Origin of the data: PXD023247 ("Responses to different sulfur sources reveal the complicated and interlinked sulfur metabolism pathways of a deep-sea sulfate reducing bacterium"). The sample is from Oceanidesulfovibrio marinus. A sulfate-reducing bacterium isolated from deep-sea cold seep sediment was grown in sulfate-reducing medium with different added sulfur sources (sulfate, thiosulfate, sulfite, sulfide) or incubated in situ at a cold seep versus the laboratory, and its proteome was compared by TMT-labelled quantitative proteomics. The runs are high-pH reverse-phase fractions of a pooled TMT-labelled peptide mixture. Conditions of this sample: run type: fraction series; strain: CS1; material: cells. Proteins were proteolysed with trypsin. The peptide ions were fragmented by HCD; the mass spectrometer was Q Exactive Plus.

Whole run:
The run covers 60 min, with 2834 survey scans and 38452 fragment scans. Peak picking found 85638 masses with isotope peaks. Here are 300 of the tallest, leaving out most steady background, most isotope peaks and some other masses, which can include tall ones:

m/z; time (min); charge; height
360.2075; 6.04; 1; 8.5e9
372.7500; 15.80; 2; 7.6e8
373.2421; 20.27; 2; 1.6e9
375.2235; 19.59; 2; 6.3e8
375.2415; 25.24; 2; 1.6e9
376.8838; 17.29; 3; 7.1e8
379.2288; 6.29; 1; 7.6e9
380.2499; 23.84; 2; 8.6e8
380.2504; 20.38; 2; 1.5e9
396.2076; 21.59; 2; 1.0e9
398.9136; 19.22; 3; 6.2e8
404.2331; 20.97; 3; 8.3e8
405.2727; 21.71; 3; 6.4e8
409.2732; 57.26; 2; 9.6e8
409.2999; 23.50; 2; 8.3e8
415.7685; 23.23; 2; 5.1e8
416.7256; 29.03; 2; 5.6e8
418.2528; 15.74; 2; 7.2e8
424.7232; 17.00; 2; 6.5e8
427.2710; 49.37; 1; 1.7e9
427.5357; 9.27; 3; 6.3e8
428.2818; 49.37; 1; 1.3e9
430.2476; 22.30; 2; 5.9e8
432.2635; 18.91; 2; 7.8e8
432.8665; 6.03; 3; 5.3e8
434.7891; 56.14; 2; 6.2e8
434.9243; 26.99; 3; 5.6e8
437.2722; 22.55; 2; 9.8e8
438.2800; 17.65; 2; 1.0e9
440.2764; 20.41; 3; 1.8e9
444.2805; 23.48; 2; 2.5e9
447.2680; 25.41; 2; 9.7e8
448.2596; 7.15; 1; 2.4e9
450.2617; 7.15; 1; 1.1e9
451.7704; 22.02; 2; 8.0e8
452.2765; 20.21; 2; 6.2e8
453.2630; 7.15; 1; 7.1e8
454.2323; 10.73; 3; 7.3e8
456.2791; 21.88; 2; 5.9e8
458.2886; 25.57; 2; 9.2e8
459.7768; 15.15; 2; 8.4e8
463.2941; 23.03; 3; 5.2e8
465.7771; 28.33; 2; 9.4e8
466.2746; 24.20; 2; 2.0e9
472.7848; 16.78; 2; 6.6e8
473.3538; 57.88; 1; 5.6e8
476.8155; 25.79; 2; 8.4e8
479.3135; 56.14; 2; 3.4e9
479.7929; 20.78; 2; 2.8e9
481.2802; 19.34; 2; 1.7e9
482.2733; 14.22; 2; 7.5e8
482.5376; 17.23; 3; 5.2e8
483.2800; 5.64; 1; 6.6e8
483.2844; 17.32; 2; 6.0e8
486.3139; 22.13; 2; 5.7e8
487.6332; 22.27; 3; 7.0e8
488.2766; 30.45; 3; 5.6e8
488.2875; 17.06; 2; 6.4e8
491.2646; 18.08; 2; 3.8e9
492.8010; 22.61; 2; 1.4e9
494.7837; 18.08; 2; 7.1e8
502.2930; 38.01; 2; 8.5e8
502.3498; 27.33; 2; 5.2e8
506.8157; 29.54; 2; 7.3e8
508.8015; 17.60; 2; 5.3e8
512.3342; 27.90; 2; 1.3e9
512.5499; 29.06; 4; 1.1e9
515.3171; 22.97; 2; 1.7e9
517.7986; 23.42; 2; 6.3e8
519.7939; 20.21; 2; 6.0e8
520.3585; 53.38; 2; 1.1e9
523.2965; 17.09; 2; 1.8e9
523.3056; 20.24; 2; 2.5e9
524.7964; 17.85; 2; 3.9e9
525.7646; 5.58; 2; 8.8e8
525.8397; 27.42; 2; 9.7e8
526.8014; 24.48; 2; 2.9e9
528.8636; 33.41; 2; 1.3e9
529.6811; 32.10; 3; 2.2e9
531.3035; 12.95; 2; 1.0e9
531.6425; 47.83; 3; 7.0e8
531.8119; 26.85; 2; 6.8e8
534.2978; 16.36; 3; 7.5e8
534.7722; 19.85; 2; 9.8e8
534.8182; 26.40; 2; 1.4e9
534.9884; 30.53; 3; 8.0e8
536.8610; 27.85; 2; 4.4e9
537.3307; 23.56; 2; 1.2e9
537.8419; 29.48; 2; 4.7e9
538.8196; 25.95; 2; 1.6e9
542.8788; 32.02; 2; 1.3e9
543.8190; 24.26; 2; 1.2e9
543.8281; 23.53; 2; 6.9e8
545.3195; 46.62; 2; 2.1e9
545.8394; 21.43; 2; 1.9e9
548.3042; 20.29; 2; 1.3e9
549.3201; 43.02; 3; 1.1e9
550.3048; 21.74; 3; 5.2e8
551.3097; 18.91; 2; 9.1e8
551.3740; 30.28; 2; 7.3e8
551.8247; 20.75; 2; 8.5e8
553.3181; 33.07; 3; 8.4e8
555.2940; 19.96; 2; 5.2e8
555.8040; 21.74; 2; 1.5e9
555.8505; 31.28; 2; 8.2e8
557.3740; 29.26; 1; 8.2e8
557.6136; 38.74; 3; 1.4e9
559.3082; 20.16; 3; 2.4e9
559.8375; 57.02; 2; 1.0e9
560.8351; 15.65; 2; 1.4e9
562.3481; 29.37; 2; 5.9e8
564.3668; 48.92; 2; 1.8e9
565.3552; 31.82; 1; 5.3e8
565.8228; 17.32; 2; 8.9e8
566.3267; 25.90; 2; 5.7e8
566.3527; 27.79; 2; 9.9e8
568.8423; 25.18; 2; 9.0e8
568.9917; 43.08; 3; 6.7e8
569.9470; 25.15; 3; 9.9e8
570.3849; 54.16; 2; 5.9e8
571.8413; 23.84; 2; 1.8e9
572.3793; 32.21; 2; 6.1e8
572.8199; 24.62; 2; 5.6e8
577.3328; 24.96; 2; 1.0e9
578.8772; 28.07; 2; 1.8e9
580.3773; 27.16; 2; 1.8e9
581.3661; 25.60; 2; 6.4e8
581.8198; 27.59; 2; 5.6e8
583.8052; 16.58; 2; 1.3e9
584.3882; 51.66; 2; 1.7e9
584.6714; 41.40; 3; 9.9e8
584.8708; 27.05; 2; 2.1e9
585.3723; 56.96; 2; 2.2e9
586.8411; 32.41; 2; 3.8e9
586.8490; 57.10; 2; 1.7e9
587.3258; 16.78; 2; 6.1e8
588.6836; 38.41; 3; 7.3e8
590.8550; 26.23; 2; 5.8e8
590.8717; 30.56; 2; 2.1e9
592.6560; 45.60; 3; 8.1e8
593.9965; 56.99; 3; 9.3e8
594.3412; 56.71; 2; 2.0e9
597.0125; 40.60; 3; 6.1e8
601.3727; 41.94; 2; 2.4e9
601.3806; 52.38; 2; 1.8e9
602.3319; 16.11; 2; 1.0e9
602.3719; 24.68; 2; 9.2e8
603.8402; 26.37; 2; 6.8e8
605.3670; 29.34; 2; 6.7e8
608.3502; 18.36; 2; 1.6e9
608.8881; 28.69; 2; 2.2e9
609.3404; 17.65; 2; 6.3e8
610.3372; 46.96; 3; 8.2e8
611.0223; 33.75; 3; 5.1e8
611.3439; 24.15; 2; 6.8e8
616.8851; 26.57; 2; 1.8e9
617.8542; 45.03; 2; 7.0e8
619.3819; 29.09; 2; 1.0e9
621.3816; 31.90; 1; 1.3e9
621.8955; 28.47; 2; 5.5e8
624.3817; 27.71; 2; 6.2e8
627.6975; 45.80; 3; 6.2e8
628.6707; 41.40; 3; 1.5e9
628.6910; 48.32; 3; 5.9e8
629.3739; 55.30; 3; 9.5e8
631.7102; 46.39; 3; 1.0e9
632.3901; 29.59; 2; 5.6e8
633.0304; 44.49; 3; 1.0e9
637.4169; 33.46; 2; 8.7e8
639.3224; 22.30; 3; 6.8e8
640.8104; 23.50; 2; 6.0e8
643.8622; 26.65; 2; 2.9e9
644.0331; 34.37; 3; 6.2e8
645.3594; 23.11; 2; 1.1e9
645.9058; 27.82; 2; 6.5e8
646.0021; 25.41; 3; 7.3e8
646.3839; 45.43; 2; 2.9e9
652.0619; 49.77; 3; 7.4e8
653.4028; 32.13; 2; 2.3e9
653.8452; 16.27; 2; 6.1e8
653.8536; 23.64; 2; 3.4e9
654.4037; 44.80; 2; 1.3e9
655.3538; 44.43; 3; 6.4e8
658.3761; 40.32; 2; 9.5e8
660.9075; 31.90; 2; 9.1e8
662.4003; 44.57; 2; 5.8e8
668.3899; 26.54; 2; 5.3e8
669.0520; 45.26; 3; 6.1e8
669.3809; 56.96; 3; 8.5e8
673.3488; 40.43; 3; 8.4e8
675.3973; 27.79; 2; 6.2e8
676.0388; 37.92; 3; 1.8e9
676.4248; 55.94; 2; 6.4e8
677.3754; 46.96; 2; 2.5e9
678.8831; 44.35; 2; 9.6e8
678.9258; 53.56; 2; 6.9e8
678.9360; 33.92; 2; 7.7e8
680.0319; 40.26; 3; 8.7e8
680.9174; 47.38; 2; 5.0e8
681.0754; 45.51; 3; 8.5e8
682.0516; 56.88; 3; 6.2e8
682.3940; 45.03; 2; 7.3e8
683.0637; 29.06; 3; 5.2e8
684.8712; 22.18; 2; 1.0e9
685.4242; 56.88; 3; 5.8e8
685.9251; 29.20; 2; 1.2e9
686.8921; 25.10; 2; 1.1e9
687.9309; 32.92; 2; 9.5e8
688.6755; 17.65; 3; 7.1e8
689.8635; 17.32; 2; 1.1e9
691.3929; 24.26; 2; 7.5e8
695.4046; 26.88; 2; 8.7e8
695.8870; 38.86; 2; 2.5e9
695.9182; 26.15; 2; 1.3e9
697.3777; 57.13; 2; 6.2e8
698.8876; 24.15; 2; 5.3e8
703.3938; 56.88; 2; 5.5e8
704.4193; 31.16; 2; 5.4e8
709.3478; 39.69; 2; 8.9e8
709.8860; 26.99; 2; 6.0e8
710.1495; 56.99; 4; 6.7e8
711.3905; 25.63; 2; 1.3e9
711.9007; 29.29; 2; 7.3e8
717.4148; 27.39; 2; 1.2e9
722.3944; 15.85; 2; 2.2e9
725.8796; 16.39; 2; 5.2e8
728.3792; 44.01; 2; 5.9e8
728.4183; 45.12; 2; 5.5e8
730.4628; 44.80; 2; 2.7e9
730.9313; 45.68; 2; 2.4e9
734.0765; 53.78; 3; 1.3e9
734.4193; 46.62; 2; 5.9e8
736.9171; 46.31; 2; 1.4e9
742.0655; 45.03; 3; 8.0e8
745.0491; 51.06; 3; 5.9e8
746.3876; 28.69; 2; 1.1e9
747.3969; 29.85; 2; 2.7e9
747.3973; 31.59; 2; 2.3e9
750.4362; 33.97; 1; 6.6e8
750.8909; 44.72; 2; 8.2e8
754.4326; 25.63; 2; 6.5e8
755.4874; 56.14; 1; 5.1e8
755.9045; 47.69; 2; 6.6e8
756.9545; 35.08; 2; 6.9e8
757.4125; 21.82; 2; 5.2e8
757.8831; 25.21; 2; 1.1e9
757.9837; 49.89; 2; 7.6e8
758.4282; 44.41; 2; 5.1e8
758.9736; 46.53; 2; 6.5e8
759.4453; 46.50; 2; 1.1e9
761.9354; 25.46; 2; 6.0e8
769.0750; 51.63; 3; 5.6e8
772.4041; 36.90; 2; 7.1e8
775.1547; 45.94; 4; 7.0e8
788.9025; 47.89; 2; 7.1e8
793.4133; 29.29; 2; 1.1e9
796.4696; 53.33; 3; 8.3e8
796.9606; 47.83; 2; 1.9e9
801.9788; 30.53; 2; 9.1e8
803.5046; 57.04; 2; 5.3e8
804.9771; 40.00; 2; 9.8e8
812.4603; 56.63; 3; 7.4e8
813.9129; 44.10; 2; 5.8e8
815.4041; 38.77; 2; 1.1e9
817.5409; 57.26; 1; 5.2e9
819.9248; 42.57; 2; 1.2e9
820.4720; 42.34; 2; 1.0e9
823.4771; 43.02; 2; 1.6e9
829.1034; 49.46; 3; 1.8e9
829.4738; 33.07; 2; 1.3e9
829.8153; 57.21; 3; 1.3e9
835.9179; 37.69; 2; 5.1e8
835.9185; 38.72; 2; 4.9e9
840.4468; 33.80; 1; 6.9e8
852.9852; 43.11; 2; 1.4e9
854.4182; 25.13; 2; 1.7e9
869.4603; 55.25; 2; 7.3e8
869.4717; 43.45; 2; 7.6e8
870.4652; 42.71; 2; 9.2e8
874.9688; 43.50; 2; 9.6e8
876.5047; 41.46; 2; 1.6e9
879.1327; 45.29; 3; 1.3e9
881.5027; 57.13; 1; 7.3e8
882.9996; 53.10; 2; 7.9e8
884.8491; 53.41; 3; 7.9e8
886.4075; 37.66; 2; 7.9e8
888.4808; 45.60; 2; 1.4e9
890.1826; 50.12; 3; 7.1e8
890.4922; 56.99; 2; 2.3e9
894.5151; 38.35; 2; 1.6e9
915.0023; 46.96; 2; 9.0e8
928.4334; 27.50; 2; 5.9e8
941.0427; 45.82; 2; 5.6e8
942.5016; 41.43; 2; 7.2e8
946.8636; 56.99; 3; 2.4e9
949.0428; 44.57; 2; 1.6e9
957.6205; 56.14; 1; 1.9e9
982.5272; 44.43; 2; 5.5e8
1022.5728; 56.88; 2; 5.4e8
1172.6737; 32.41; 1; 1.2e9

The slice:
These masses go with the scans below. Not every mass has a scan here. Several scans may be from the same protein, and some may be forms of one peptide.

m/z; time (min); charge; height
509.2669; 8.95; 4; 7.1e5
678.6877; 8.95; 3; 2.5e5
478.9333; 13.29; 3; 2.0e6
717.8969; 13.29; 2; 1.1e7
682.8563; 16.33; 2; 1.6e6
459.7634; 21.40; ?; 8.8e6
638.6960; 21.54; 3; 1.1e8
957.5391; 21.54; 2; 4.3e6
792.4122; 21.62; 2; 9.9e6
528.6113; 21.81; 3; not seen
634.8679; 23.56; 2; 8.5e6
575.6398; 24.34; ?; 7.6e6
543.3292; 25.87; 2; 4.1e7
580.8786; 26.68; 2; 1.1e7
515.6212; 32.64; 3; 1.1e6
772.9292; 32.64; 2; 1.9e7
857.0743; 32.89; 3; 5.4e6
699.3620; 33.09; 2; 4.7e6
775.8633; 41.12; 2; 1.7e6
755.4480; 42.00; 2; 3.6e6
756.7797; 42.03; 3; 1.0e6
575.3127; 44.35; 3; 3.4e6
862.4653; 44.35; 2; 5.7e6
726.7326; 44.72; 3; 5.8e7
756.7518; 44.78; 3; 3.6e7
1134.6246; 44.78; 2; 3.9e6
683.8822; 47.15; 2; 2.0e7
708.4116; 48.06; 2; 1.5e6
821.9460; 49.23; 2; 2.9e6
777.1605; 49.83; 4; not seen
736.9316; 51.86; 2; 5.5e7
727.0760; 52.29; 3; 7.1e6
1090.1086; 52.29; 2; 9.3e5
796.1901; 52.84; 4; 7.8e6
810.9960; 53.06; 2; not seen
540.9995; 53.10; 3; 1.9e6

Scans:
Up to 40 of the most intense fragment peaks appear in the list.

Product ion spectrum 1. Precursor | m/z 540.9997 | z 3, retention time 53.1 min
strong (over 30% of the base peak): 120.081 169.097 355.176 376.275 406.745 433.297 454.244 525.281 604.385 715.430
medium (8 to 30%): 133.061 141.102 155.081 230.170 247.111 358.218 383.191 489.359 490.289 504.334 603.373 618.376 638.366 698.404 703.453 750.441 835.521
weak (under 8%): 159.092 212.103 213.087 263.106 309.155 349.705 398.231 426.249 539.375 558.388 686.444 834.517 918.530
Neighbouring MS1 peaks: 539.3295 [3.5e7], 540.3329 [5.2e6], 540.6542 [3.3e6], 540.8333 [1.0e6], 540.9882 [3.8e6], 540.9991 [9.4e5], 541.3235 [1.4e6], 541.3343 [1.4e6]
What it could be:
* [+229.1629]-M[+15.9949]ILFPAVDIK[+229.1629] (very strong)
Protein: 1-(5-phosphoribosyl)-5-[(5-phosphoribosylamino)methylideneamino] imidazole-4-carboxamide isomerase (hisA, A0A6P1ZFK2)
Fragment ions: 376.275 y1, 489.359 y2, 604.385 y3, 703.453 y4, 490.289 b2, 603.373 b3, 750.441 b4, 918.530 b6, 539.375 b3-CH4SO, 686.444 b4-CH4SO, 383.191 internal PAVD, 120.081 imm(F), 230.170 intact tag

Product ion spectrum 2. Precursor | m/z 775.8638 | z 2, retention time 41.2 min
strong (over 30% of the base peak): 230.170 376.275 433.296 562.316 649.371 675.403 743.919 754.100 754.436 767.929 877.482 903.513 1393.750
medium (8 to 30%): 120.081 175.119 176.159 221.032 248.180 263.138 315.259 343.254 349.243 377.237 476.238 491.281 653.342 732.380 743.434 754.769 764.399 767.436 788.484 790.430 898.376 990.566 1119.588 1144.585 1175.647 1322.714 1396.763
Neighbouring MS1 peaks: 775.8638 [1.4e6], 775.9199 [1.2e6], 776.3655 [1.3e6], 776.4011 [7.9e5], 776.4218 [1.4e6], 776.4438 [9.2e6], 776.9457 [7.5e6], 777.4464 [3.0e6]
What it could be:
* [+229.1629]-MDSYGDMIFSR (strong)
Protein: Dolichyl-diphosphooligosaccharide--protein glycosyltransferase (DQK91_08235, A0A6P1ZJ06)
Fragment ions: 175.119 y1, 653.342 y5, 476.238 b2, 898.376 b6, 120.081 imm(F), 230.170 intact tag
Probably co-isolated: [+229.1629]-FNAILDSEGK[+229.1629], 2+, precursor 776.44. Ions: 376.275 y1, 433.296 y2, 491.281 b2, 562.316 b3, 649.371 y4, 675.403 b4, 764.399 y5, 788.484 b5, 877.482 y6, 903.513 b6, 990.566 y7, 1119.588 b8, 1175.647 y9

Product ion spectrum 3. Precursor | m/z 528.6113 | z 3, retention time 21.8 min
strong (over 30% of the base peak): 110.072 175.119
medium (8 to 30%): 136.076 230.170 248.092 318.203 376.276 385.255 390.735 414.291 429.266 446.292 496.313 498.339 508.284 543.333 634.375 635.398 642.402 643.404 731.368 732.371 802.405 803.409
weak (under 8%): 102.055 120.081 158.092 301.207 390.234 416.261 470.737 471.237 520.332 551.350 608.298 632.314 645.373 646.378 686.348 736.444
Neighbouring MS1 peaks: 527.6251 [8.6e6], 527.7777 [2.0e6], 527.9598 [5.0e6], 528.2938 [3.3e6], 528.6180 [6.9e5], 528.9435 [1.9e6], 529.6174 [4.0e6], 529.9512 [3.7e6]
What it could be:
* [+229.1629]-YIGAVDQGTTSSR (strong)
Protein: Glycerol kinase (glpK, A0A6P1ZDV8)
Fragment ions: 175.119 y1, 608.298 y6, 634.375 b4, 158.092 y1-NH3, 136.076 imm(Y), 230.170 intact tag
Probably co-isolated: [+229.1629]-ELAVHAGGEALER, 3+, precursor 527.63. Ions: 543.333 b3, 642.402 b4, 731.368 y7, 802.405 y8

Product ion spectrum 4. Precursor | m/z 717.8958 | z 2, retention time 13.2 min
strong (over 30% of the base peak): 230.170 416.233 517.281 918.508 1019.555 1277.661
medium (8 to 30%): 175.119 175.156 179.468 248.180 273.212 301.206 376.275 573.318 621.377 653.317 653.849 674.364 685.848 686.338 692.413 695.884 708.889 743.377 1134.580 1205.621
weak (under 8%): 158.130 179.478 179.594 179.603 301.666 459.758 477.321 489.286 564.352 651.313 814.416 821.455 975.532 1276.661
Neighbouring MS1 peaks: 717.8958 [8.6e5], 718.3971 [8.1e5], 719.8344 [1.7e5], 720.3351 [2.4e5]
What it could be:
* [+229.1629]-ADTPEAGSTK[+229.1629] (very strong)
Protein: DUF6651 domain-containing protein (E8L03_00410, A0ABX6NA59)
Fragment ions: 376.275 y1, 477.321 y2, 564.352 y3, 621.377 y4, 692.413 y5, 821.455 y6, 918.508 y7, 459.758 y7^2, 1019.555 y8, 1134.580 y9, 301.206 b1, 416.233 b2, 517.281 b3, 743.377 b5, 814.416 b6, 273.212 a1, 489.286 a3, 708.889 prec-H2O^2, 230.170 intact tag

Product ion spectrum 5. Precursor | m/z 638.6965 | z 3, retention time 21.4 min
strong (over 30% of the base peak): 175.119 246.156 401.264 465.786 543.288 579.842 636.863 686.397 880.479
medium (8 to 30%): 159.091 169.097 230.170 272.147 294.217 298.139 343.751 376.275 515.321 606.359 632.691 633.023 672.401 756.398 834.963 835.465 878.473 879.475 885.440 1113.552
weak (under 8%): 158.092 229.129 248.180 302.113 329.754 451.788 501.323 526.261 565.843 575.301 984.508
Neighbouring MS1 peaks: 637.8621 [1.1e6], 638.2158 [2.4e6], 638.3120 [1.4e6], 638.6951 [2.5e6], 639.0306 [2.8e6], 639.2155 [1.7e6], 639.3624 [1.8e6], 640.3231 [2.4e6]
What it could be:
* [+229.1629]-K[+229.1629]VDEVENVPAEAR (very strong)
Protein: LTXXQ motif family protein (E8L03_12880, A0ABX6NJ67)
Fragment ions: 175.119 y1, 246.156 y2, 543.288 y5, 272.147 y5^2, 756.398 y7, 885.440 y8, 984.508 y9, 1113.552 y10, 294.217 b1^2, 343.751 b2^2, 401.264 b3^2, 465.786 b4^2, 515.321 b5^2, 579.842 b6^2, 636.863 b7^2, 686.397 b8^2, 834.963 b11^2, 158.092 y1-NH3, 229.129 y2-NH3, 526.261 y5-NH3, 632.691 prec-H2O^3, 633.023 prec-NH3^3, 169.097 internal PA, 298.139 internal PAE, 230.170 intact tag, 835.465 b11^2 13C

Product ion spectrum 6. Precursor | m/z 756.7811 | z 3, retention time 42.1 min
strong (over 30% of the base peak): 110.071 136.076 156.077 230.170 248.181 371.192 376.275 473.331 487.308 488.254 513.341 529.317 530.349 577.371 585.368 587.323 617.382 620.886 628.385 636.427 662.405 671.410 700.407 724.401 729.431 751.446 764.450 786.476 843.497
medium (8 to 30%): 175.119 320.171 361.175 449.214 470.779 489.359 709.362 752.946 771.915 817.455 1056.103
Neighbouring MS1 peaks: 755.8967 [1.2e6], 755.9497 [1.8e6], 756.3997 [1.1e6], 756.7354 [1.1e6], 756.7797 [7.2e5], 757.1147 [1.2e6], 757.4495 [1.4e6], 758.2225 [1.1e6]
What it could be:
* [+229.1629]-DK[+229.1629]TGLPVATYFSGPK[+229.1629] (very strong)
Protein: Glycerol kinase (glpK, A0A6P1ZDV8)
Fragment ions: 376.275 y1, 473.331 y2, 530.349 y3, 617.382 y4, 764.450 y5, 487.308 b5^2, 585.368 b7^2, 620.886 b8^2, 671.410 b9^2, 752.946 b10^2, 786.476 b3-NH3, 843.497 b4-NH3, 662.405 b9-H2O^2, 136.076 imm(Y), 230.170 intact tag

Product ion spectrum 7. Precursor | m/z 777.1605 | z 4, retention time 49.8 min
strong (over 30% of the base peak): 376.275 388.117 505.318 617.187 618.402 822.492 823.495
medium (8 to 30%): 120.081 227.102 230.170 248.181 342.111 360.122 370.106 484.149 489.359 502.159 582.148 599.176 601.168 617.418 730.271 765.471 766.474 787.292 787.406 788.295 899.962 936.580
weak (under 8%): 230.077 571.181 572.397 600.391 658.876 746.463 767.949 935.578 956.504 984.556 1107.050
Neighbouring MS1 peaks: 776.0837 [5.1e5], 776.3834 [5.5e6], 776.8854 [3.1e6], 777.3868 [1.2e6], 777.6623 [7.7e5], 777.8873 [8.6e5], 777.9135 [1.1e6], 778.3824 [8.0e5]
What it could be:
* [+229.1629]-NEVVETTLHTYGPQIADDFEQIK[+229.1629] (strong)
Protein: PAS domain-containing protein (E8L03_03635, A0ABX6NBV5)
Fragment ions: 376.275 y1, 489.359 y2, 617.418 y3, 746.463 y4, 787.406 b12^2, 899.962 b14^2, 956.504 b15^2, 1107.050 b18^2, 600.391 y3-NH3, 120.081 imm(F), 230.170 intact tag

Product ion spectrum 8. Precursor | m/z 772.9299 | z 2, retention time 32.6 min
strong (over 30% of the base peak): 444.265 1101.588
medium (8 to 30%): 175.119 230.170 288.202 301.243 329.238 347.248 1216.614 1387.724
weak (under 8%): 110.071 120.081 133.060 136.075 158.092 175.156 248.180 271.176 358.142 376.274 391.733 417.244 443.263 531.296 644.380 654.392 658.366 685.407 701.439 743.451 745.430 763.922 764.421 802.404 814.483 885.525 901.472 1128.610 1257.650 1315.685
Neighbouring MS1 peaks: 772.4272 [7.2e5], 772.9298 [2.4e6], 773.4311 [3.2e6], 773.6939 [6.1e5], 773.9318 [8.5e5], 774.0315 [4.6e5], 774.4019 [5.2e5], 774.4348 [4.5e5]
What it could be:
* [+229.1629]-VN[+0.9840]SLVAANEELR (very strong)
Protein: DUF6651 domain-containing protein (E8L03_00410, A0ABX6NA59)
Fragment ions: 175.119 y1, 288.202 y2, 417.244 y3, 802.404 y7, 901.472 y8, 1101.588 y10, 1216.614 y11, 329.238 b1, 444.265 b2, 531.296 b3, 644.380 b4, 743.451 b5, 814.483 b6, 885.525 b7, 1128.610 b9, 1257.650 b10, 158.092 y1-NH3, 271.176 y2-NH3, 301.243 a1, 763.922 prec-H2O^2, 230.170 intact tag, 764.421 prec-H2O^2 13C

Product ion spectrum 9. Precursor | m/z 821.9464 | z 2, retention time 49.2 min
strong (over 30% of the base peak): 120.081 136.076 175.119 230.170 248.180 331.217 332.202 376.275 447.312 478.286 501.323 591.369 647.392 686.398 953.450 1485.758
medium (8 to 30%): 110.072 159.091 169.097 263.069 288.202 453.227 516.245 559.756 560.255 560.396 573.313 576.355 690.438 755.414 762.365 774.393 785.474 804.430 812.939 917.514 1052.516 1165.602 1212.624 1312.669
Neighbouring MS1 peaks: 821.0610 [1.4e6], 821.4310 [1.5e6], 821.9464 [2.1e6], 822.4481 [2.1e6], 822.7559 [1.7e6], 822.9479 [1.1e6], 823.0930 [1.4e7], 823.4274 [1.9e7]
What it could be:
* [+229.1629]-TFIVSGGGIEFMR (strong)
Fragment ions: 175.119 y1, 453.227 y3, 953.450 y9, 1052.516 y10, 1165.602 y11, 1312.669 y12, 331.217 b1, 478.286 b2, 591.369 b3, 690.438 b4, 812.939 prec-H2O^2, 120.081 imm(F), 230.170 intact tag

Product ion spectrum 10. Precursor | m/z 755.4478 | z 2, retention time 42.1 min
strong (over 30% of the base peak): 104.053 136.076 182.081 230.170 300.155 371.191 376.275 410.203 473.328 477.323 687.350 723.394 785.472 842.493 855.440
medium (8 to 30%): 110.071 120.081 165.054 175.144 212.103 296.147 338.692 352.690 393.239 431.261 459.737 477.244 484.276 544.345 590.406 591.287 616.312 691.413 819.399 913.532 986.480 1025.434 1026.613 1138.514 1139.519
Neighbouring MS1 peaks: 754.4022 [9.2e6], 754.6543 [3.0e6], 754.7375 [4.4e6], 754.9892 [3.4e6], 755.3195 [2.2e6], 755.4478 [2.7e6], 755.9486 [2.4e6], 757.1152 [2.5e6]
What it could be:
* DALAILAGPPTNK[+229.1629] (very strong)
Protein: DUF6651 domain-containing protein (E8L03_00410, A0ABX6NA59)
Fragment ions: 376.275 y1, 785.472 y5, 842.493 y6, 913.532 y7, 1026.613 y8, 300.155 b3, 371.191 b4, 484.276 b5, 410.203 internal PPTN, 230.170 intact tag

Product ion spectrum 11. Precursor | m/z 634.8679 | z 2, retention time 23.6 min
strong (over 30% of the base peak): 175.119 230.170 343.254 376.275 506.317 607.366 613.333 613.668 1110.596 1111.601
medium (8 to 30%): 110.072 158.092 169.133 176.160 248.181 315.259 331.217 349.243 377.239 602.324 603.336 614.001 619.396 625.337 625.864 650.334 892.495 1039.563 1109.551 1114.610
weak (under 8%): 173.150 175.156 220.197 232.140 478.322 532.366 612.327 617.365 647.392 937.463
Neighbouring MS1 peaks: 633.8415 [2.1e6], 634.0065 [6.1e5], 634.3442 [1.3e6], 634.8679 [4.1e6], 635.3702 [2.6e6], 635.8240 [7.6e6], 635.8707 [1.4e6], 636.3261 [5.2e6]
What it could be:
* [+229.1629]-FGSEGSVK[+229.1629] (strong)
Protein: histidine kinase (DQK91_09425, A0A6P1ZGL3)
Fragment ions: 376.275 y1, 619.396 y4, 892.495 y7, 377.239 b1, 650.334 b4, 349.243 a1, 625.864 prec-H2O^2, 230.170 intact tag

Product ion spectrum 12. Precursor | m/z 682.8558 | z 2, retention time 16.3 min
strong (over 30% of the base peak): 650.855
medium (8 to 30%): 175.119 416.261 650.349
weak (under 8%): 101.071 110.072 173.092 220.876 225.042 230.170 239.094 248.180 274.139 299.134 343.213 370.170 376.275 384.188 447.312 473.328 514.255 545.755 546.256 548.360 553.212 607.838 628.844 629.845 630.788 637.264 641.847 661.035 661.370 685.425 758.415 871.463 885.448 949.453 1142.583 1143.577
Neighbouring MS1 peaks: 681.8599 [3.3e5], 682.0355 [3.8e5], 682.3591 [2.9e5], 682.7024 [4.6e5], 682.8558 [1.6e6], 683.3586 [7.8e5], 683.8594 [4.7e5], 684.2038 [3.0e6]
What it could be:
* [+229.1629]-M[+15.9949]ETVQDLQR (strong)
Protein: F-type H+-transporting ATPase subunit gamma (DQK91_17070, A0A6P1ZCM6)
Fragment ions: 175.119 y1, 416.261 y3, 758.415 y6, 949.453 b6, 514.255 y4-NH3, 885.448 b6-CH4SO, 650.855 prec-CH4SO^2, 101.071 imm(Q), 230.170 intact tag

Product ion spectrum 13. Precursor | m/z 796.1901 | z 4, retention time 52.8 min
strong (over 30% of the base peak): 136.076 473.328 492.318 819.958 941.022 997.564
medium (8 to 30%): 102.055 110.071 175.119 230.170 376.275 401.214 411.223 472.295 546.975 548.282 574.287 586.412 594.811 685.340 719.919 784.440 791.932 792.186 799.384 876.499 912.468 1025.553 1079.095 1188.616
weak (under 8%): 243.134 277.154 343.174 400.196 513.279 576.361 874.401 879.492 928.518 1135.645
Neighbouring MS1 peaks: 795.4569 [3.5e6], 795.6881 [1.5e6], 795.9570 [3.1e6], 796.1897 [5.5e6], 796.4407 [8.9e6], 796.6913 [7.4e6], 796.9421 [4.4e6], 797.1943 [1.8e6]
What it could be:
* [+229.1629]-IEPGK[+229.1629]PAGTEEALEIYILNHFPER (very strong)
Protein: DUF6651 domain-containing protein (E8L03_00410, A0ABX6NA59)
Fragment ions: 175.119 y1, 401.214 y3, 548.282 y4, 685.340 y5, 343.174 y5^2, 799.384 y6, 400.196 y6^2, 912.468 y7, 1025.553 y8, 513.279 y8^2, 1188.616 y9, 594.811 y9^2, 472.295 b2, 492.318 b5^2, 576.361 b7^2, 719.919 b10^2, 784.440 b11^2, 819.958 b12^2, 876.499 b13^2, 941.022 b14^2, 997.564 b15^2, 1079.095 b16^2, 1135.645 b17^2, 791.932 prec-NH3^4, 243.134 internal LE, 277.154 internal IY, 102.055 imm(E), 110.071 imm(H), 136.076 imm(Y), 230.170 intact tag, 792.186 prec-NH3^4 13C

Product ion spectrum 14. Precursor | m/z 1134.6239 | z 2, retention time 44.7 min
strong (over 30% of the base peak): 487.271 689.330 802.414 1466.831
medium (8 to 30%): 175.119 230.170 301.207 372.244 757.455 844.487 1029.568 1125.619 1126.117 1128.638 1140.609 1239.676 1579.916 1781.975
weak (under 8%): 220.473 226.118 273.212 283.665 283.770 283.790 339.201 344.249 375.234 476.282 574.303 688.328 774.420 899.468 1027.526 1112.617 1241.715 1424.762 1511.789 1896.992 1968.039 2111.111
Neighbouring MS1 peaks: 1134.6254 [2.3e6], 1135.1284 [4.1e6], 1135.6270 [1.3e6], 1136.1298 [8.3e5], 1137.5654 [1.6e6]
What it could be:
* [+229.1629]-AADSDIPQIVGQSPAITSLR (very strong)
Protein: Sigma-54-dependent Fis family transcriptional regulator (E8L03_15905, A0ABX6NIA7)
Fragment ions: 175.119 y1, 375.234 y3, 476.282 y4, 757.455 y7, 844.487 y8, 1029.568 y10, 1128.638 y11, 1241.715 y12, 1466.831 y14, 1579.916 y15, 1781.975 y17, 1896.992 y18, 1968.039 y19, 301.207 b1, 372.244 b2, 487.271 b3, 574.303 b4, 689.330 b5, 802.414 b6, 899.468 b7, 1027.526 b8, 1140.609 b9, 1239.676 b10, 1424.762 b12, 1511.789 b13, 273.212 a1, 344.249 a2, 774.420 a6, 1112.617 a9, 1125.619 prec-H2O^2, 1126.117 prec-NH3^2, 226.118 internal PQ, 339.201 internal IPQ, 230.170 intact tag

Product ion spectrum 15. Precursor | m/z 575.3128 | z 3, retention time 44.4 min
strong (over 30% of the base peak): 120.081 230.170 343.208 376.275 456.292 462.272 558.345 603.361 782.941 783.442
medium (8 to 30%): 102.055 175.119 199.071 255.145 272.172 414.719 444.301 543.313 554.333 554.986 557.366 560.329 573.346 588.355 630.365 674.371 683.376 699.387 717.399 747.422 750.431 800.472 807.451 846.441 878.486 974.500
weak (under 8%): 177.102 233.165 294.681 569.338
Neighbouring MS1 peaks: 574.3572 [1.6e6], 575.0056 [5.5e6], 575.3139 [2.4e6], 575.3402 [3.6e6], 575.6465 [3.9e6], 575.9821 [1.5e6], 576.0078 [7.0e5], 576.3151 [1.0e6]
What it could be:
* [+229.1629]-TLEGSEAGFFIAPR (very strong)
Protein: histidine kinase (DQK91_09425, A0A6P1ZGL3)
Fragment ions: 175.119 y1, 272.172 y2, 343.208 y3, 456.292 y4, 603.361 y5, 750.431 y6, 807.451 y7, 878.486 y8, 444.301 b2, 573.346 b3, 630.365 b4, 717.399 b5, 846.441 b6, 974.500 b8, 255.145 y2-NH3, 699.387 b5-H2O, 102.055 imm(E), 120.081 imm(F), 230.170 intact tag

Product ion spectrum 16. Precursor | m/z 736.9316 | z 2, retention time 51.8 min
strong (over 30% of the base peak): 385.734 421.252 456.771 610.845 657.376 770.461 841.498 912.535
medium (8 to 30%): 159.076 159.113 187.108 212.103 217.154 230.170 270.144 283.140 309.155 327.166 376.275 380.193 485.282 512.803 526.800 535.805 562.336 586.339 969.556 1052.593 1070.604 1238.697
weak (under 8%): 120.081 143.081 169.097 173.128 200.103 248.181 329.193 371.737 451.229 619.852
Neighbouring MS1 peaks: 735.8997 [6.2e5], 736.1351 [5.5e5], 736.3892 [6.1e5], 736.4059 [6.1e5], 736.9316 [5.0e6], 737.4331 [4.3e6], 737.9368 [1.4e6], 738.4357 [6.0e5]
What it could be:
* [+229.1629]-NLEAIAAGTVSVV (very strong)
Protein: DUF6651 domain-containing protein (E8L03_00410, A0ABX6NA59)
Fragment ions: 217.154 y2, 586.339 b3, 657.376 b4, 770.461 b5, 841.498 b6, 912.535 b7, 969.556 b8, 1070.604 b9, 1052.593 b9-H2O, 1238.697 b11-H2O, 200.103 internal AAG, 230.170 intact tag

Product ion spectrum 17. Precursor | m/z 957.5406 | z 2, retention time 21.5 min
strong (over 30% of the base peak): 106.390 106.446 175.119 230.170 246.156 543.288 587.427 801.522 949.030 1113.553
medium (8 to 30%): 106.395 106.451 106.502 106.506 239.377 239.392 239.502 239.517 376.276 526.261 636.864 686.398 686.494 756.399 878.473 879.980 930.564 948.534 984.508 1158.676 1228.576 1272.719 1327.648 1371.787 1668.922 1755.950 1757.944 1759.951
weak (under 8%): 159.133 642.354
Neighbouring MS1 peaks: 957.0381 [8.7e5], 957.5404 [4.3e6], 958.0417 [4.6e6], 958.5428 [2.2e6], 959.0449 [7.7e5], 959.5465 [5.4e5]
The same neutral mass as scan 5, at another charge and at about the same time. The peaks in common include that scan's b7^2, b8^2, y1, y2, y5, y7, y9 and y10.
What it could be:
* [+229.1629]-K[+229.1629]VDEVENVPAEAR (very strong)
Protein: LTXXQ motif family protein (E8L03_12880, A0ABX6NJ67)
Fragment ions: 175.119 y1, 246.156 y2, 543.288 y5, 642.354 y6, 756.399 y7, 984.508 y9, 1113.553 y10, 1228.576 y11, 1327.648 y12, 587.427 b1, 686.494 b2, 801.522 b3, 930.564 b4, 1158.676 b6, 1272.719 b7, 636.864 b7^2, 1371.787 b8, 686.398 b8^2, 1668.922 b11, 526.261 y5-NH3, 948.534 prec-H2O^2, 949.030 prec-NH3^2, 230.170 intact tag

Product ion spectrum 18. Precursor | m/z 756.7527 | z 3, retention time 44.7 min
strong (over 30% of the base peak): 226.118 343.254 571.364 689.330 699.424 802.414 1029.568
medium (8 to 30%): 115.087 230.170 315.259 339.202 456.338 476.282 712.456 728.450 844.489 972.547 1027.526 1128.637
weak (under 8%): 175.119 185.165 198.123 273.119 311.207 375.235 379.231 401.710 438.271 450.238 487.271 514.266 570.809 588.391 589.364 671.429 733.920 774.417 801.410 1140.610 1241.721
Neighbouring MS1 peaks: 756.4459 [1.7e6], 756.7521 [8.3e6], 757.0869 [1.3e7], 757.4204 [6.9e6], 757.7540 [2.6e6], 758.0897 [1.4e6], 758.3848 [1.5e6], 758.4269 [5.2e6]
The same neutral mass as scan 14, in a different charge state and at about the same time. Shared peaks include that scan's b9, y1, y3, y4, y8, y10, y11 and y12.
What it could be:
* [+229.1629]-AADSDIPQIVGQSPAITSLR (very strong)
Protein: Sigma-54-dependent Fis family transcriptional regulator (E8L03_15905, A0ABX6NIA7)
Fragment ions: 175.119 y1, 375.235 y3, 476.282 y4, 589.364 y5, 379.231 y7^2, 844.489 y8, 972.547 y9, 1029.568 y10, 1128.637 y11, 1241.721 y12, 733.920 y14^2, 487.271 b3, 689.330 b5, 802.414 b6, 1027.526 b8, 1140.610 b9, 774.417 a6, 198.123 internal PQ-CO, 226.118 internal PQ, 273.119 internal GQS, 339.202 internal IPQ, 438.271 internal PQIV, 230.170 intact tag

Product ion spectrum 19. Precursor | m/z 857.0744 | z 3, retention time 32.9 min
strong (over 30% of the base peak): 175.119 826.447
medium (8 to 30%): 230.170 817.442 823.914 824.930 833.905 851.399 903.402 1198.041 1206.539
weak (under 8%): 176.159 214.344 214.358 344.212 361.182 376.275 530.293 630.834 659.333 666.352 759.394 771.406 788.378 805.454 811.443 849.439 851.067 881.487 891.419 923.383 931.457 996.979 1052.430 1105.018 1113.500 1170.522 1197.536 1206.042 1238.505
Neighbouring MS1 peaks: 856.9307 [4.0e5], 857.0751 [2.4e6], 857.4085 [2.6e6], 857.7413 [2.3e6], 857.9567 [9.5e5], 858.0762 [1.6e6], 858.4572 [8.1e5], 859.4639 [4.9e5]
What it could be:
* [+229.1629]-NWEEDK[+229.1629]AWESQMSEADR (very strong)
Protein: Glycerol kinase (glpK, A0A6P1ZDV8)
Fragment ions: 175.119 y1, 361.182 y3, 923.383 y8, 1052.430 y9, 1238.505 y10, 833.905 y12^2, 891.419 y13^2, 1113.500 y16^2, 344.212 b1, 530.293 b2, 659.333 b3, 788.378 b4, 903.402 b5, 630.834 b6^2, 666.352 b7^2, 759.394 b8^2, 823.914 b9^2, 931.457 b11^2, 996.979 b12^2, 1105.018 b14^2, 1198.041 b16^2, 851.067 prec-H2O^3, 851.399 prec-NH3^3, 230.170 intact tag

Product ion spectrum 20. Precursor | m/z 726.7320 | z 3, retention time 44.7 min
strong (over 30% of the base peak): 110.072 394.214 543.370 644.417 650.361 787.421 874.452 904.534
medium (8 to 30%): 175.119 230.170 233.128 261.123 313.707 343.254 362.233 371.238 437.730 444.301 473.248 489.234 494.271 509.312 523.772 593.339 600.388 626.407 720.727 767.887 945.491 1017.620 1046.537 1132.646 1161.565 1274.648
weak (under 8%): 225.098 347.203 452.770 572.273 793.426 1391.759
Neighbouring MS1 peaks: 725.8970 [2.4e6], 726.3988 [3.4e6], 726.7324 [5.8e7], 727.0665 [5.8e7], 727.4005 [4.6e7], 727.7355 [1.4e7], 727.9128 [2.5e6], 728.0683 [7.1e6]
What it could be:
* [+229.1629]-LTVTPYLDTASHGVFATR (very strong)
Protein: tRNA (N6-threonylcarbamoyladenosine(37)-N6)-methyltransferase TrmO (tsaA, A0A6P1ZCM4)
Fragment ions: 175.119 y1, 347.203 y3, 494.271 y4, 593.339 y5, 650.361 y6, 787.421 y7, 394.214 y7^2, 874.452 y8, 437.730 y8^2, 945.491 y9, 473.248 y9^2, 1046.537 y10, 523.772 y10^2, 1161.565 y11, 1274.648 y12, 767.887 y14^2, 343.254 b1, 444.301 b2, 543.370 b3, 644.417 b4, 904.534 b6, 1017.620 b7, 1132.646 b8, 1391.759 b11, 793.426 b13^2, 626.407 b4-H2O, 720.727 prec-H2O^3, 225.098 internal SH, 233.128 internal PY-CO, 261.123 internal PY, 489.234 internal PYLD, 110.072 imm(H), 230.170 intact tag

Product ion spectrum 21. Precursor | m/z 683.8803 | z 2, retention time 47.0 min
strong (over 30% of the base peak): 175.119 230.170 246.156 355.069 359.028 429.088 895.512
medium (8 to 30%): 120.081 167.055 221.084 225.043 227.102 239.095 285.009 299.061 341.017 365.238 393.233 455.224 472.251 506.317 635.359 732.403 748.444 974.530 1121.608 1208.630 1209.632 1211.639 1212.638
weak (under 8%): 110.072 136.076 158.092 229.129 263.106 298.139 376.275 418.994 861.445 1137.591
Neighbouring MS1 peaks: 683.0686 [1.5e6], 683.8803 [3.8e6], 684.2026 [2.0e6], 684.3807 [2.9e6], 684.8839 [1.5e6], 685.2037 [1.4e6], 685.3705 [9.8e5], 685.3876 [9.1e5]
What it could be:
* [+229.1629]-YLELFPEAR (very strong)
Protein: SpoIID/LytB domain-containing protein (E8L03_00835, A0ABX6NCS7)
Fragment ions: 175.119 y1, 246.156 y2, 472.251 y4, 732.403 y6, 861.445 y7, 974.530 y8, 393.233 b1, 506.317 b2, 635.359 b3, 748.444 b4, 895.512 b5, 1121.608 b7, 158.092 y1-NH3, 229.129 y2-NH3, 455.224 y4-NH3, 365.238 a1, 227.102 internal PE, 298.139 internal PEA, 120.081 imm(F), 136.076 imm(Y), 230.170 intact tag

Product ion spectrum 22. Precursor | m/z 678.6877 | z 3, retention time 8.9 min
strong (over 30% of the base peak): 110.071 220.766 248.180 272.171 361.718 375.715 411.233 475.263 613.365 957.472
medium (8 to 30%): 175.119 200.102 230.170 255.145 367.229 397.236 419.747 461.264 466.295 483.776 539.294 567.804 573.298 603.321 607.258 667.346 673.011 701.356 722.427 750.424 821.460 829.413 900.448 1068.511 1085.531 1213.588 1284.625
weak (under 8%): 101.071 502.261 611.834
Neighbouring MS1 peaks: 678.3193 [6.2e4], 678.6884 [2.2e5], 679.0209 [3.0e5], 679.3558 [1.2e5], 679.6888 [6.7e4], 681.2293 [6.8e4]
What it could be:
* [+229.1629]-HVFHAQQGAQQATEPR (very strong)
Protein: F-type H+-transporting ATPase subunit gamma (DQK91_17070, A0A6P1ZCM6)
Fragment ions: 175.119 y1, 272.171 y2, 502.261 y4, 573.298 y5, 701.356 y6, 829.413 y7, 900.448 y8, 957.472 y9, 1085.531 y10, 1213.588 y11, 1284.625 y12, 367.229 b1, 466.295 b2, 613.365 b3, 750.424 b4, 375.715 b4^2, 821.460 b5, 411.233 b5^2, 475.263 b6^2, 539.294 b7^2, 567.804 b8^2, 603.321 b9^2, 667.346 b10^2, 255.145 y2-NH3, 1068.511 y10-NH3, 722.427 a4, 673.011 prec-NH3^3, 200.102 internal AQ, 101.071 imm(Q), 110.071 imm(H), 230.170 intact tag

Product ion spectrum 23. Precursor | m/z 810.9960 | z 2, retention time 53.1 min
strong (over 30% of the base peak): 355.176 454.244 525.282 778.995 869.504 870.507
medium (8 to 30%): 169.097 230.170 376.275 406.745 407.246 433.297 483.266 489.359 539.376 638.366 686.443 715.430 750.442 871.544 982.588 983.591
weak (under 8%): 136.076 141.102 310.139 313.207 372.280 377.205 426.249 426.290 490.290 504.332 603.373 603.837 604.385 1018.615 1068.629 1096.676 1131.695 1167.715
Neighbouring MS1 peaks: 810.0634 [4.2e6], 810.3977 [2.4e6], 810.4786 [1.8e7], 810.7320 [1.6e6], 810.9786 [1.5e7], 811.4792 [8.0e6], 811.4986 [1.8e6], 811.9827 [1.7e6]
The same neutral mass as scan 1, at another charge and at about the same time. Shared peaks include scan 1's b2, b3, b4, y1, y2 and y3.
What it could be:
* [+229.1629]-M[+15.9949]ILFPAVDIK[+229.1629] (strong)
Protein: 1-(5-phosphoribosyl)-5-[(5-phosphoribosylamino)methylideneamino] imidazole-4-carboxamide isomerase (hisA, A0A6P1ZFK2)
Fragment ions: 376.275 y1, 489.359 y2, 604.385 y3, 871.544 y6, 1018.615 y7, 1131.695 y8, 377.205 b1, 490.290 b2, 603.373 b3, 750.442 b4, 426.290 b2-CH4SO, 539.376 b3-CH4SO, 686.443 b4-CH4SO, 1068.629 b8-CH4SO, 778.995 prec-CH4SO^2, 230.170 intact tag

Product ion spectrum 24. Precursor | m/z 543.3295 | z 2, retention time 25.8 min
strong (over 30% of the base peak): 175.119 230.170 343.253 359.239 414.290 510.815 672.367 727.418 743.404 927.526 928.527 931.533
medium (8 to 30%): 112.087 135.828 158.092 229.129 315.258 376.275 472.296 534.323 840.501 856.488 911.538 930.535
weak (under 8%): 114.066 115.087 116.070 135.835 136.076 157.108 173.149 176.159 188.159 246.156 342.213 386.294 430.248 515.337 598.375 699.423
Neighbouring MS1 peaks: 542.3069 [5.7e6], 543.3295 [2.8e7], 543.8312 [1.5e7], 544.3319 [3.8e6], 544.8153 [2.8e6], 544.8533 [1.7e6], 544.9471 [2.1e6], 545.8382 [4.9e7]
What it could be:
* [+229.1629]-IAPSELAR (very strong)
Protein: SpoIID/LytB domain-containing protein (E8L03_00835, A0ABX6NCS7)
Fragment ions: 175.119 y1, 246.156 y2, 359.239 y3, 672.367 y6, 743.404 y7, 343.253 b1, 414.290 b2, 598.375 b4, 727.418 b5, 840.501 b6, 911.538 b7, 157.108 y1-H2O, 158.092 y1-NH3, 229.129 y2-NH3, 342.213 y3-NH3, 315.258 a1, 386.294 a2, 699.423 a5, 534.323 prec-H2O^2, 112.087 imm(R-NH3), 230.170 intact tag

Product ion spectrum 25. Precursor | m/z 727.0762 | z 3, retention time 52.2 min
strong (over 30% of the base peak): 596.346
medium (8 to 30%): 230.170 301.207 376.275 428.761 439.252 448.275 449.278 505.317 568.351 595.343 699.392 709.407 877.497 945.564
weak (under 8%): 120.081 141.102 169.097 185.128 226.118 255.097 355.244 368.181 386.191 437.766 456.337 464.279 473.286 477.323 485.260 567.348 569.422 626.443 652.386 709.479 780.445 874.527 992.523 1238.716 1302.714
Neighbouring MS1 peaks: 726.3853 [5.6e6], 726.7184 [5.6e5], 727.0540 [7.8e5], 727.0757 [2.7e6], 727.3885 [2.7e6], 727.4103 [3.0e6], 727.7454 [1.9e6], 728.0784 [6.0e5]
What it could be:
* [+229.1629]-LIIGTM[+15.9949]ALEDPAGFEK[+229.1629] (very strong)
Protein: 1-(5-phosphoribosyl)-5-[(5-phosphoribosylamino)methylideneamino] imidazole-4-carboxamide isomerase (hisA, A0A6P1ZFK2)
Fragment ions: 376.275 y1, 505.317 y2, 652.386 y3, 709.407 y4, 780.445 y5, 877.497 y6, 439.252 y6^2, 992.523 y7, 456.337 b2, 569.422 b3, 626.443 b4, 874.527 b6, 945.564 b7, 1302.714 b10, 709.479 b5-H2O, 1238.716 b10-CH4SO, 226.118 internal PAG, 120.081 imm(F), 230.170 intact tag

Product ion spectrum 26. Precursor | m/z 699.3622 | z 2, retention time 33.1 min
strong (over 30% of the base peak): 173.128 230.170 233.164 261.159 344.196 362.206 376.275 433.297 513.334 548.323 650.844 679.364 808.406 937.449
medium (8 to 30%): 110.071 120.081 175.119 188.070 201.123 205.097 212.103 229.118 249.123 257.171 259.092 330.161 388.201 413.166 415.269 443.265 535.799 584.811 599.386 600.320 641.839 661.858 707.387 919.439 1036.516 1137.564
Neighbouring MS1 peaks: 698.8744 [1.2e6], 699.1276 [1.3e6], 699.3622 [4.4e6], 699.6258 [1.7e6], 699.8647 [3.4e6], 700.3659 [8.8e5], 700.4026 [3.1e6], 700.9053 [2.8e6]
What it could be:
* IFTVEEMDGK[+229.1629] (very strong)
Protein: DUF6651 domain-containing protein (E8L03_00410, A0ABX6NA59)
Fragment ions: 376.275 y1, 433.297 y2, 548.323 y3, 679.364 y4, 808.406 y5, 937.449 y6, 1036.516 y7, 1137.564 y8, 261.159 b2, 362.206 b3, 919.439 y6-H2O, 344.196 b3-H2O, 443.265 b4-H2O, 233.164 a2, 173.128 internal TV-CO, 201.123 internal TV, 229.118 internal VE, 249.123 internal FT, 259.092 internal EE, 120.081 imm(F), 230.170 intact tag

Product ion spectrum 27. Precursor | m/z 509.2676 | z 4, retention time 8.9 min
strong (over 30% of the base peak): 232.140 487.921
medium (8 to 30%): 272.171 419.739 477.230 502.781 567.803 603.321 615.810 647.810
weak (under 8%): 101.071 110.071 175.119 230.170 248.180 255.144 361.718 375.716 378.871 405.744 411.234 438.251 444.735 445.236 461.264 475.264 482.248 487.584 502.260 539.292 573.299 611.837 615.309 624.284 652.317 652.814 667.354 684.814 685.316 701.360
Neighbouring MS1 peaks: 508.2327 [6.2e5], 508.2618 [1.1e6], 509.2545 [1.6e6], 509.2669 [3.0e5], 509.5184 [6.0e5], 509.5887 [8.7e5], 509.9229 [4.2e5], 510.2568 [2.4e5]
Same neutral mass as scan 22, in a different charge state and at about the same time. Shared peaks include that scan's b8^2, b9^2, b10^2, y1, y2, y4, y5 and y6.
What it could be:
* [+229.1629]-HVFHAQQGAQQATEPR (very strong)
Protein: F-type H+-transporting ATPase subunit gamma (DQK91_17070, A0A6P1ZCM6)
Fragment ions: 175.119 y1, 272.171 y2, 502.260 y4, 573.299 y5, 701.360 y6, 375.716 b4^2, 411.234 b5^2, 475.264 b6^2, 539.292 b7^2, 567.803 b8^2, 378.871 b8^3, 603.321 b9^2, 667.354 b10^2, 445.236 b10^3, 487.921 b11^3, 255.144 y2-NH3, 101.071 imm(Q), 110.071 imm(H), 230.170 intact tag

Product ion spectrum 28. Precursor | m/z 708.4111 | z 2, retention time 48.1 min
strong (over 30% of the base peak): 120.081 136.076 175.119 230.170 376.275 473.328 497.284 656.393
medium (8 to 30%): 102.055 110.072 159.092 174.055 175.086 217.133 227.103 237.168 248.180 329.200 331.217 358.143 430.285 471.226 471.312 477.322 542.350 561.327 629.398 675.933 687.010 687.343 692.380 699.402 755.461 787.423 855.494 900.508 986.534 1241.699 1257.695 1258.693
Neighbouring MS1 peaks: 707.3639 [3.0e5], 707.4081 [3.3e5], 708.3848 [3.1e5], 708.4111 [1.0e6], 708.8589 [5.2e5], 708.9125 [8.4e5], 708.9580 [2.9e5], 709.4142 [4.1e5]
What it could be:
* [+229.1629]-TVMPELLLDR (very strong)
Protein: ATP-binding cassette domain-containing protein (DQK91_08595, A0A6P1ZHH9)
Fragment ions: 175.119 y1, 629.398 y5, 855.494 y7, 986.534 y8, 331.217 b1, 430.285 b2, 561.327 b3, 787.423 b5, 900.508 b6, 1241.699 b9, 699.402 prec-H2O^2, 358.143 internal MPE, 471.226 internal MPEL, 102.055 imm(E), 230.170 intact tag

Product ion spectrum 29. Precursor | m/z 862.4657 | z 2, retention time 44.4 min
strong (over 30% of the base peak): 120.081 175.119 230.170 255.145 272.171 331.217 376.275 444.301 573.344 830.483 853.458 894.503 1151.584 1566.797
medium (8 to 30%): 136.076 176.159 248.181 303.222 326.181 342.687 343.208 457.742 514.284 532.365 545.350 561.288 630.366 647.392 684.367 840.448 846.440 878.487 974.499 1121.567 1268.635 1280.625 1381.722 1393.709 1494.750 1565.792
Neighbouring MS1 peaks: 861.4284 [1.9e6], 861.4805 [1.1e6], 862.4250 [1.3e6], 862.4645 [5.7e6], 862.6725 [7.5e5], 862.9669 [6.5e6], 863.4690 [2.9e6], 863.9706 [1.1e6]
Same neutral mass as scan 15, in a different charge state and at about the same time. Recurring here: that scan's b3, b4, b6, b8, y1, y2, y3 and y8.
What it could be:
* [+229.1629]-TLEGSEAGFFIAPR (very strong)
Protein: histidine kinase (DQK91_09425, A0A6P1ZGL3)
Fragment ions: 175.119 y1, 272.171 y2, 343.208 y3, 878.487 y8, 1151.584 y11, 1280.625 y12, 1393.709 y13, 331.217 b1, 444.301 b2, 573.344 b3, 630.366 b4, 846.440 b6, 974.499 b8, 1121.567 b9, 1268.635 b10, 1381.722 b11, 255.145 y2-NH3, 326.181 y3-NH3, 303.222 a1, 545.350 a3, 853.458 prec-H2O^2, 120.081 imm(F), 230.170 intact tag

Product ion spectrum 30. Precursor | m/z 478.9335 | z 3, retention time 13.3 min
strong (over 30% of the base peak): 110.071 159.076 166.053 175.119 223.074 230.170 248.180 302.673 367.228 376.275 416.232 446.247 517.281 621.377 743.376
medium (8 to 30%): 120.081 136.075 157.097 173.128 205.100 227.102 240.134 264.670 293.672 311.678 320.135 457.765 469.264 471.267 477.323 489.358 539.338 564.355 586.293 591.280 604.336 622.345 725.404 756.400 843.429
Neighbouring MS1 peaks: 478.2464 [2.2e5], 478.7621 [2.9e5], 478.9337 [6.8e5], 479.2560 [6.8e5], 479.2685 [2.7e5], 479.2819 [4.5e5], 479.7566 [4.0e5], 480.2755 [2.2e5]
Same neutral mass as scan 4, in a different charge state and at about the same time. The peaks in common include scan 4's b2, b3, b5, y1, y2, y3 and y4.
What it could be:
* [+229.1629]-ADTPEAGSTK[+229.1629] (very strong)
Protein: DUF6651 domain-containing protein (E8L03_00410, A0ABX6NA59)
Fragment ions: 376.275 y1, 477.323 y2, 564.355 y3, 621.377 y4, 416.232 b2, 517.281 b3, 743.376 b5, 230.170 intact tag

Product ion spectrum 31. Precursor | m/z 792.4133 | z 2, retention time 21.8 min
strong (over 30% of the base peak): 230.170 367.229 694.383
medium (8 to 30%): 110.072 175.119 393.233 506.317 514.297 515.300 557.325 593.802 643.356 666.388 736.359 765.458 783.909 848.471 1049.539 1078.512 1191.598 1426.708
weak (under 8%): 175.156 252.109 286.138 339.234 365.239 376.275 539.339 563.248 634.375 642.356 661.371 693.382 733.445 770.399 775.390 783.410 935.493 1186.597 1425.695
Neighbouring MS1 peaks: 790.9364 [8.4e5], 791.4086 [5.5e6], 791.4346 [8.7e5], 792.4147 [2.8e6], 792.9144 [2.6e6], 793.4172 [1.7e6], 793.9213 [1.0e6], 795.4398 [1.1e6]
What it could be:
* [+229.1629]-YIGAVDQGTTSSR (very strong)
Protein: Glycerol kinase (glpK, A0A6P1ZDV8)
Fragment ions: 175.119 y1, 736.359 y7, 1078.512 y11, 1191.598 y12, 393.233 b1, 506.317 b2, 634.375 b4, 733.445 b5, 848.471 b6, 365.239 a1, 783.410 prec-H2O^2, 286.138 internal AVD, 230.170 intact tag, 783.909 prec-H2O^2 13C

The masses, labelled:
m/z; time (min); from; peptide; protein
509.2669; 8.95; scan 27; [+229.1629]-HVFHAQQGAQQATEPR; F-type H+-transporting ATPase subunit gamma (A0A6P1ZCM6)
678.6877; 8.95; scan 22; [+229.1629]-HVFHAQQGAQQATEPR; F-type H+-transporting ATPase subunit gamma (A0A6P1ZCM6)
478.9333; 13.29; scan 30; [+229.1629]-ADTPEAGSTK[+229.1629]; DUF6651 domain-containing protein (A0ABX6NA59)
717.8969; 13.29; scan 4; [+229.1629]-ADTPEAGSTK[+229.1629]; DUF6651 domain-containing protein (A0ABX6NA59)
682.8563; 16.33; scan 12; [+229.1629]-M[+15.9949]ETVQDLQR; F-type H+-transporting ATPase subunit gamma (A0A6P1ZCM6)
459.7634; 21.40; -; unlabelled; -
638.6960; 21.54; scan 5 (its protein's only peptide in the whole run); [+229.1629]-K[+229.1629]VDEVENVPAEAR; LTXXQ motif family protein (A0ABX6NJ67) (rests on one peptide)
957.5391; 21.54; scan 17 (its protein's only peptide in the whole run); [+229.1629]-K[+229.1629]VDEVENVPAEAR; LTXXQ motif family protein (A0ABX6NJ67) (rests on one peptide)
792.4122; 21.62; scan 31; [+229.1629]-YIGAVDQGTTSSR; glpK
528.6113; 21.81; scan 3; [+229.1629]-YIGAVDQGTTSSR; glpK
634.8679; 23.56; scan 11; [+229.1629]-FGSEGSVK[+229.1629]; histidine kinase (A0A6P1ZGL3)
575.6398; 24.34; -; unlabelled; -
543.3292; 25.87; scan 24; [+229.1629]-IAPSELAR; SpoIID/LytB domain-containing protein (A0ABX6NCS7)
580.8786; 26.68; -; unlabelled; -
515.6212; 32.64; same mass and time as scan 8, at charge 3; [+229.1629]-VN[+0.9840]SLVAANEELR; DUF6651 domain-containing protein (A0ABX6NA59)
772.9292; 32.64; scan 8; [+229.1629]-VN[+0.9840]SLVAANEELR; DUF6651 domain-containing protein (A0ABX6NA59)
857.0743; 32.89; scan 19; [+229.1629]-NWEEDK[+229.1629]AWESQMSEADR; glpK
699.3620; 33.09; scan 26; IFTVEEMDGK[+229.1629]; DUF6651 domain-containing protein (A0ABX6NA59)
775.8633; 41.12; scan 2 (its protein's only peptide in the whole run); [+229.1629]-MDSYGDMIFSR; Dolichyl-diphosphooligosaccharide--protein glycosyltransferase (A0A6P1ZJ06) (rests on one peptide)
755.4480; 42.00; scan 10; DALAILAGPPTNK[+229.1629]; DUF6651 domain-containing protein (A0ABX6NA59)
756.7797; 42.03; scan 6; [+229.1629]-DK[+229.1629]TGLPVATYFSGPK[+229.1629]; glpK
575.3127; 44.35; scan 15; [+229.1629]-TLEGSEAGFFIAPR; histidine kinase (A0A6P1ZGL3)
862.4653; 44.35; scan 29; [+229.1629]-TLEGSEAGFFIAPR; histidine kinase (A0A6P1ZGL3)
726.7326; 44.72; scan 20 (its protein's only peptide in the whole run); [+229.1629]-LTVTPYLDTASHGVFATR; tsaA (rests on one peptide)
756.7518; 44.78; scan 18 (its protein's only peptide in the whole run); [+229.1629]-AADSDIPQIVGQSPAITSLR; Sigma-54-dependent Fis family transcriptional regulator (A0ABX6NIA7) (rests on one peptide)
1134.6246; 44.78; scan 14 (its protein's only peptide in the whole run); [+229.1629]-AADSDIPQIVGQSPAITSLR; Sigma-54-dependent Fis family transcriptional regulator (A0ABX6NIA7) (rests on one peptide)
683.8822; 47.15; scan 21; [+229.1629]-YLELFPEAR; SpoIID/LytB domain-containing protein (A0ABX6NCS7)
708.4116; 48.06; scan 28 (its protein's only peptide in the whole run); [+229.1629]-TVMPELLLDR; ATP-binding cassette domain-containing protein (A0A6P1ZHH9) (rests on one peptide)
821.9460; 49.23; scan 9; [+229.1629]-TFIVSGGGIEFMR; -
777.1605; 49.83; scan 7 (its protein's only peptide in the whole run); [+229.1629]-NEVVETTLHTYGPQIADDFEQIK[+229.1629]; PAS domain-containing protein (A0ABX6NBV5) (rests on one peptide)
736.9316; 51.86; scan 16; [+229.1629]-NLEAIAAGTVSVV; DUF6651 domain-containing protein (A0ABX6NA59)
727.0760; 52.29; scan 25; [+229.1629]-LIIGTM[+15.9949]ALEDPAGFEK[+229.1629]; hisA
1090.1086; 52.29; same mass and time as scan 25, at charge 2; [+229.1629]-LIIGTM[+15.9949]ALEDPAGFEK[+229.1629]; hisA
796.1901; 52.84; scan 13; [+229.1629]-IEPGK[+229.1629]PAGTEEALEIYILNHFPER; DUF6651 domain-containing protein (A0ABX6NA59)
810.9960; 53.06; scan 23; [+229.1629]-M[+15.9949]ILFPAVDIK[+229.1629]; hisA
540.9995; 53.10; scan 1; [+229.1629]-M[+15.9949]ILFPAVDIK[+229.1629]; hisA

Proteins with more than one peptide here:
- Scans 1, 23 and 25: 2 peptides of 1-(5-phosphoribosyl)-5-[(5-phosphoribosylamino)methylideneamino] imidazole-4-carboxamide isomerase (hisA, A0A6P1ZFK2). These scans cover residues 1-10 and 104-119 of its 247 residues.
- Scans 3, 6, 19 and 31: 3 peptides of Glycerol kinase (glpK, A0A6P1ZDV8). These scans cover residues 4-16, 125-139 and 468-484 of its 503 residues.
- Scans 4, 8, 10, 13, 16, 26 and 30: 6 peptides of DUF6651 domain-containing protein (E8L03_00410, A0ABX6NA59). These scans cover residues 7-19, 48-59, 79-88, 140-149, 166-189 and 227-239 of its 239 residues.
- Scans 11, 15 and 29: 2 peptides of histidine kinase (DQK91_09425, A0A6P1ZGL3). These scans cover residues 147-160 and 554-561 of its 652 residues.
- Scans 12, 22 and 27: 2 peptides of F-type H+-transporting ATPase subunit gamma (DQK91_17070, A0A6P1ZCM6). These scans cover residues 1-9 and 167-182 of its 298 residues.
- Scans 21 and 24: 2 peptides of SpoIID/LytB domain-containing protein (E8L03_00835, A0ABX6NCS7). These scans cover residues 140-148 and 409-416 of its 531 residues.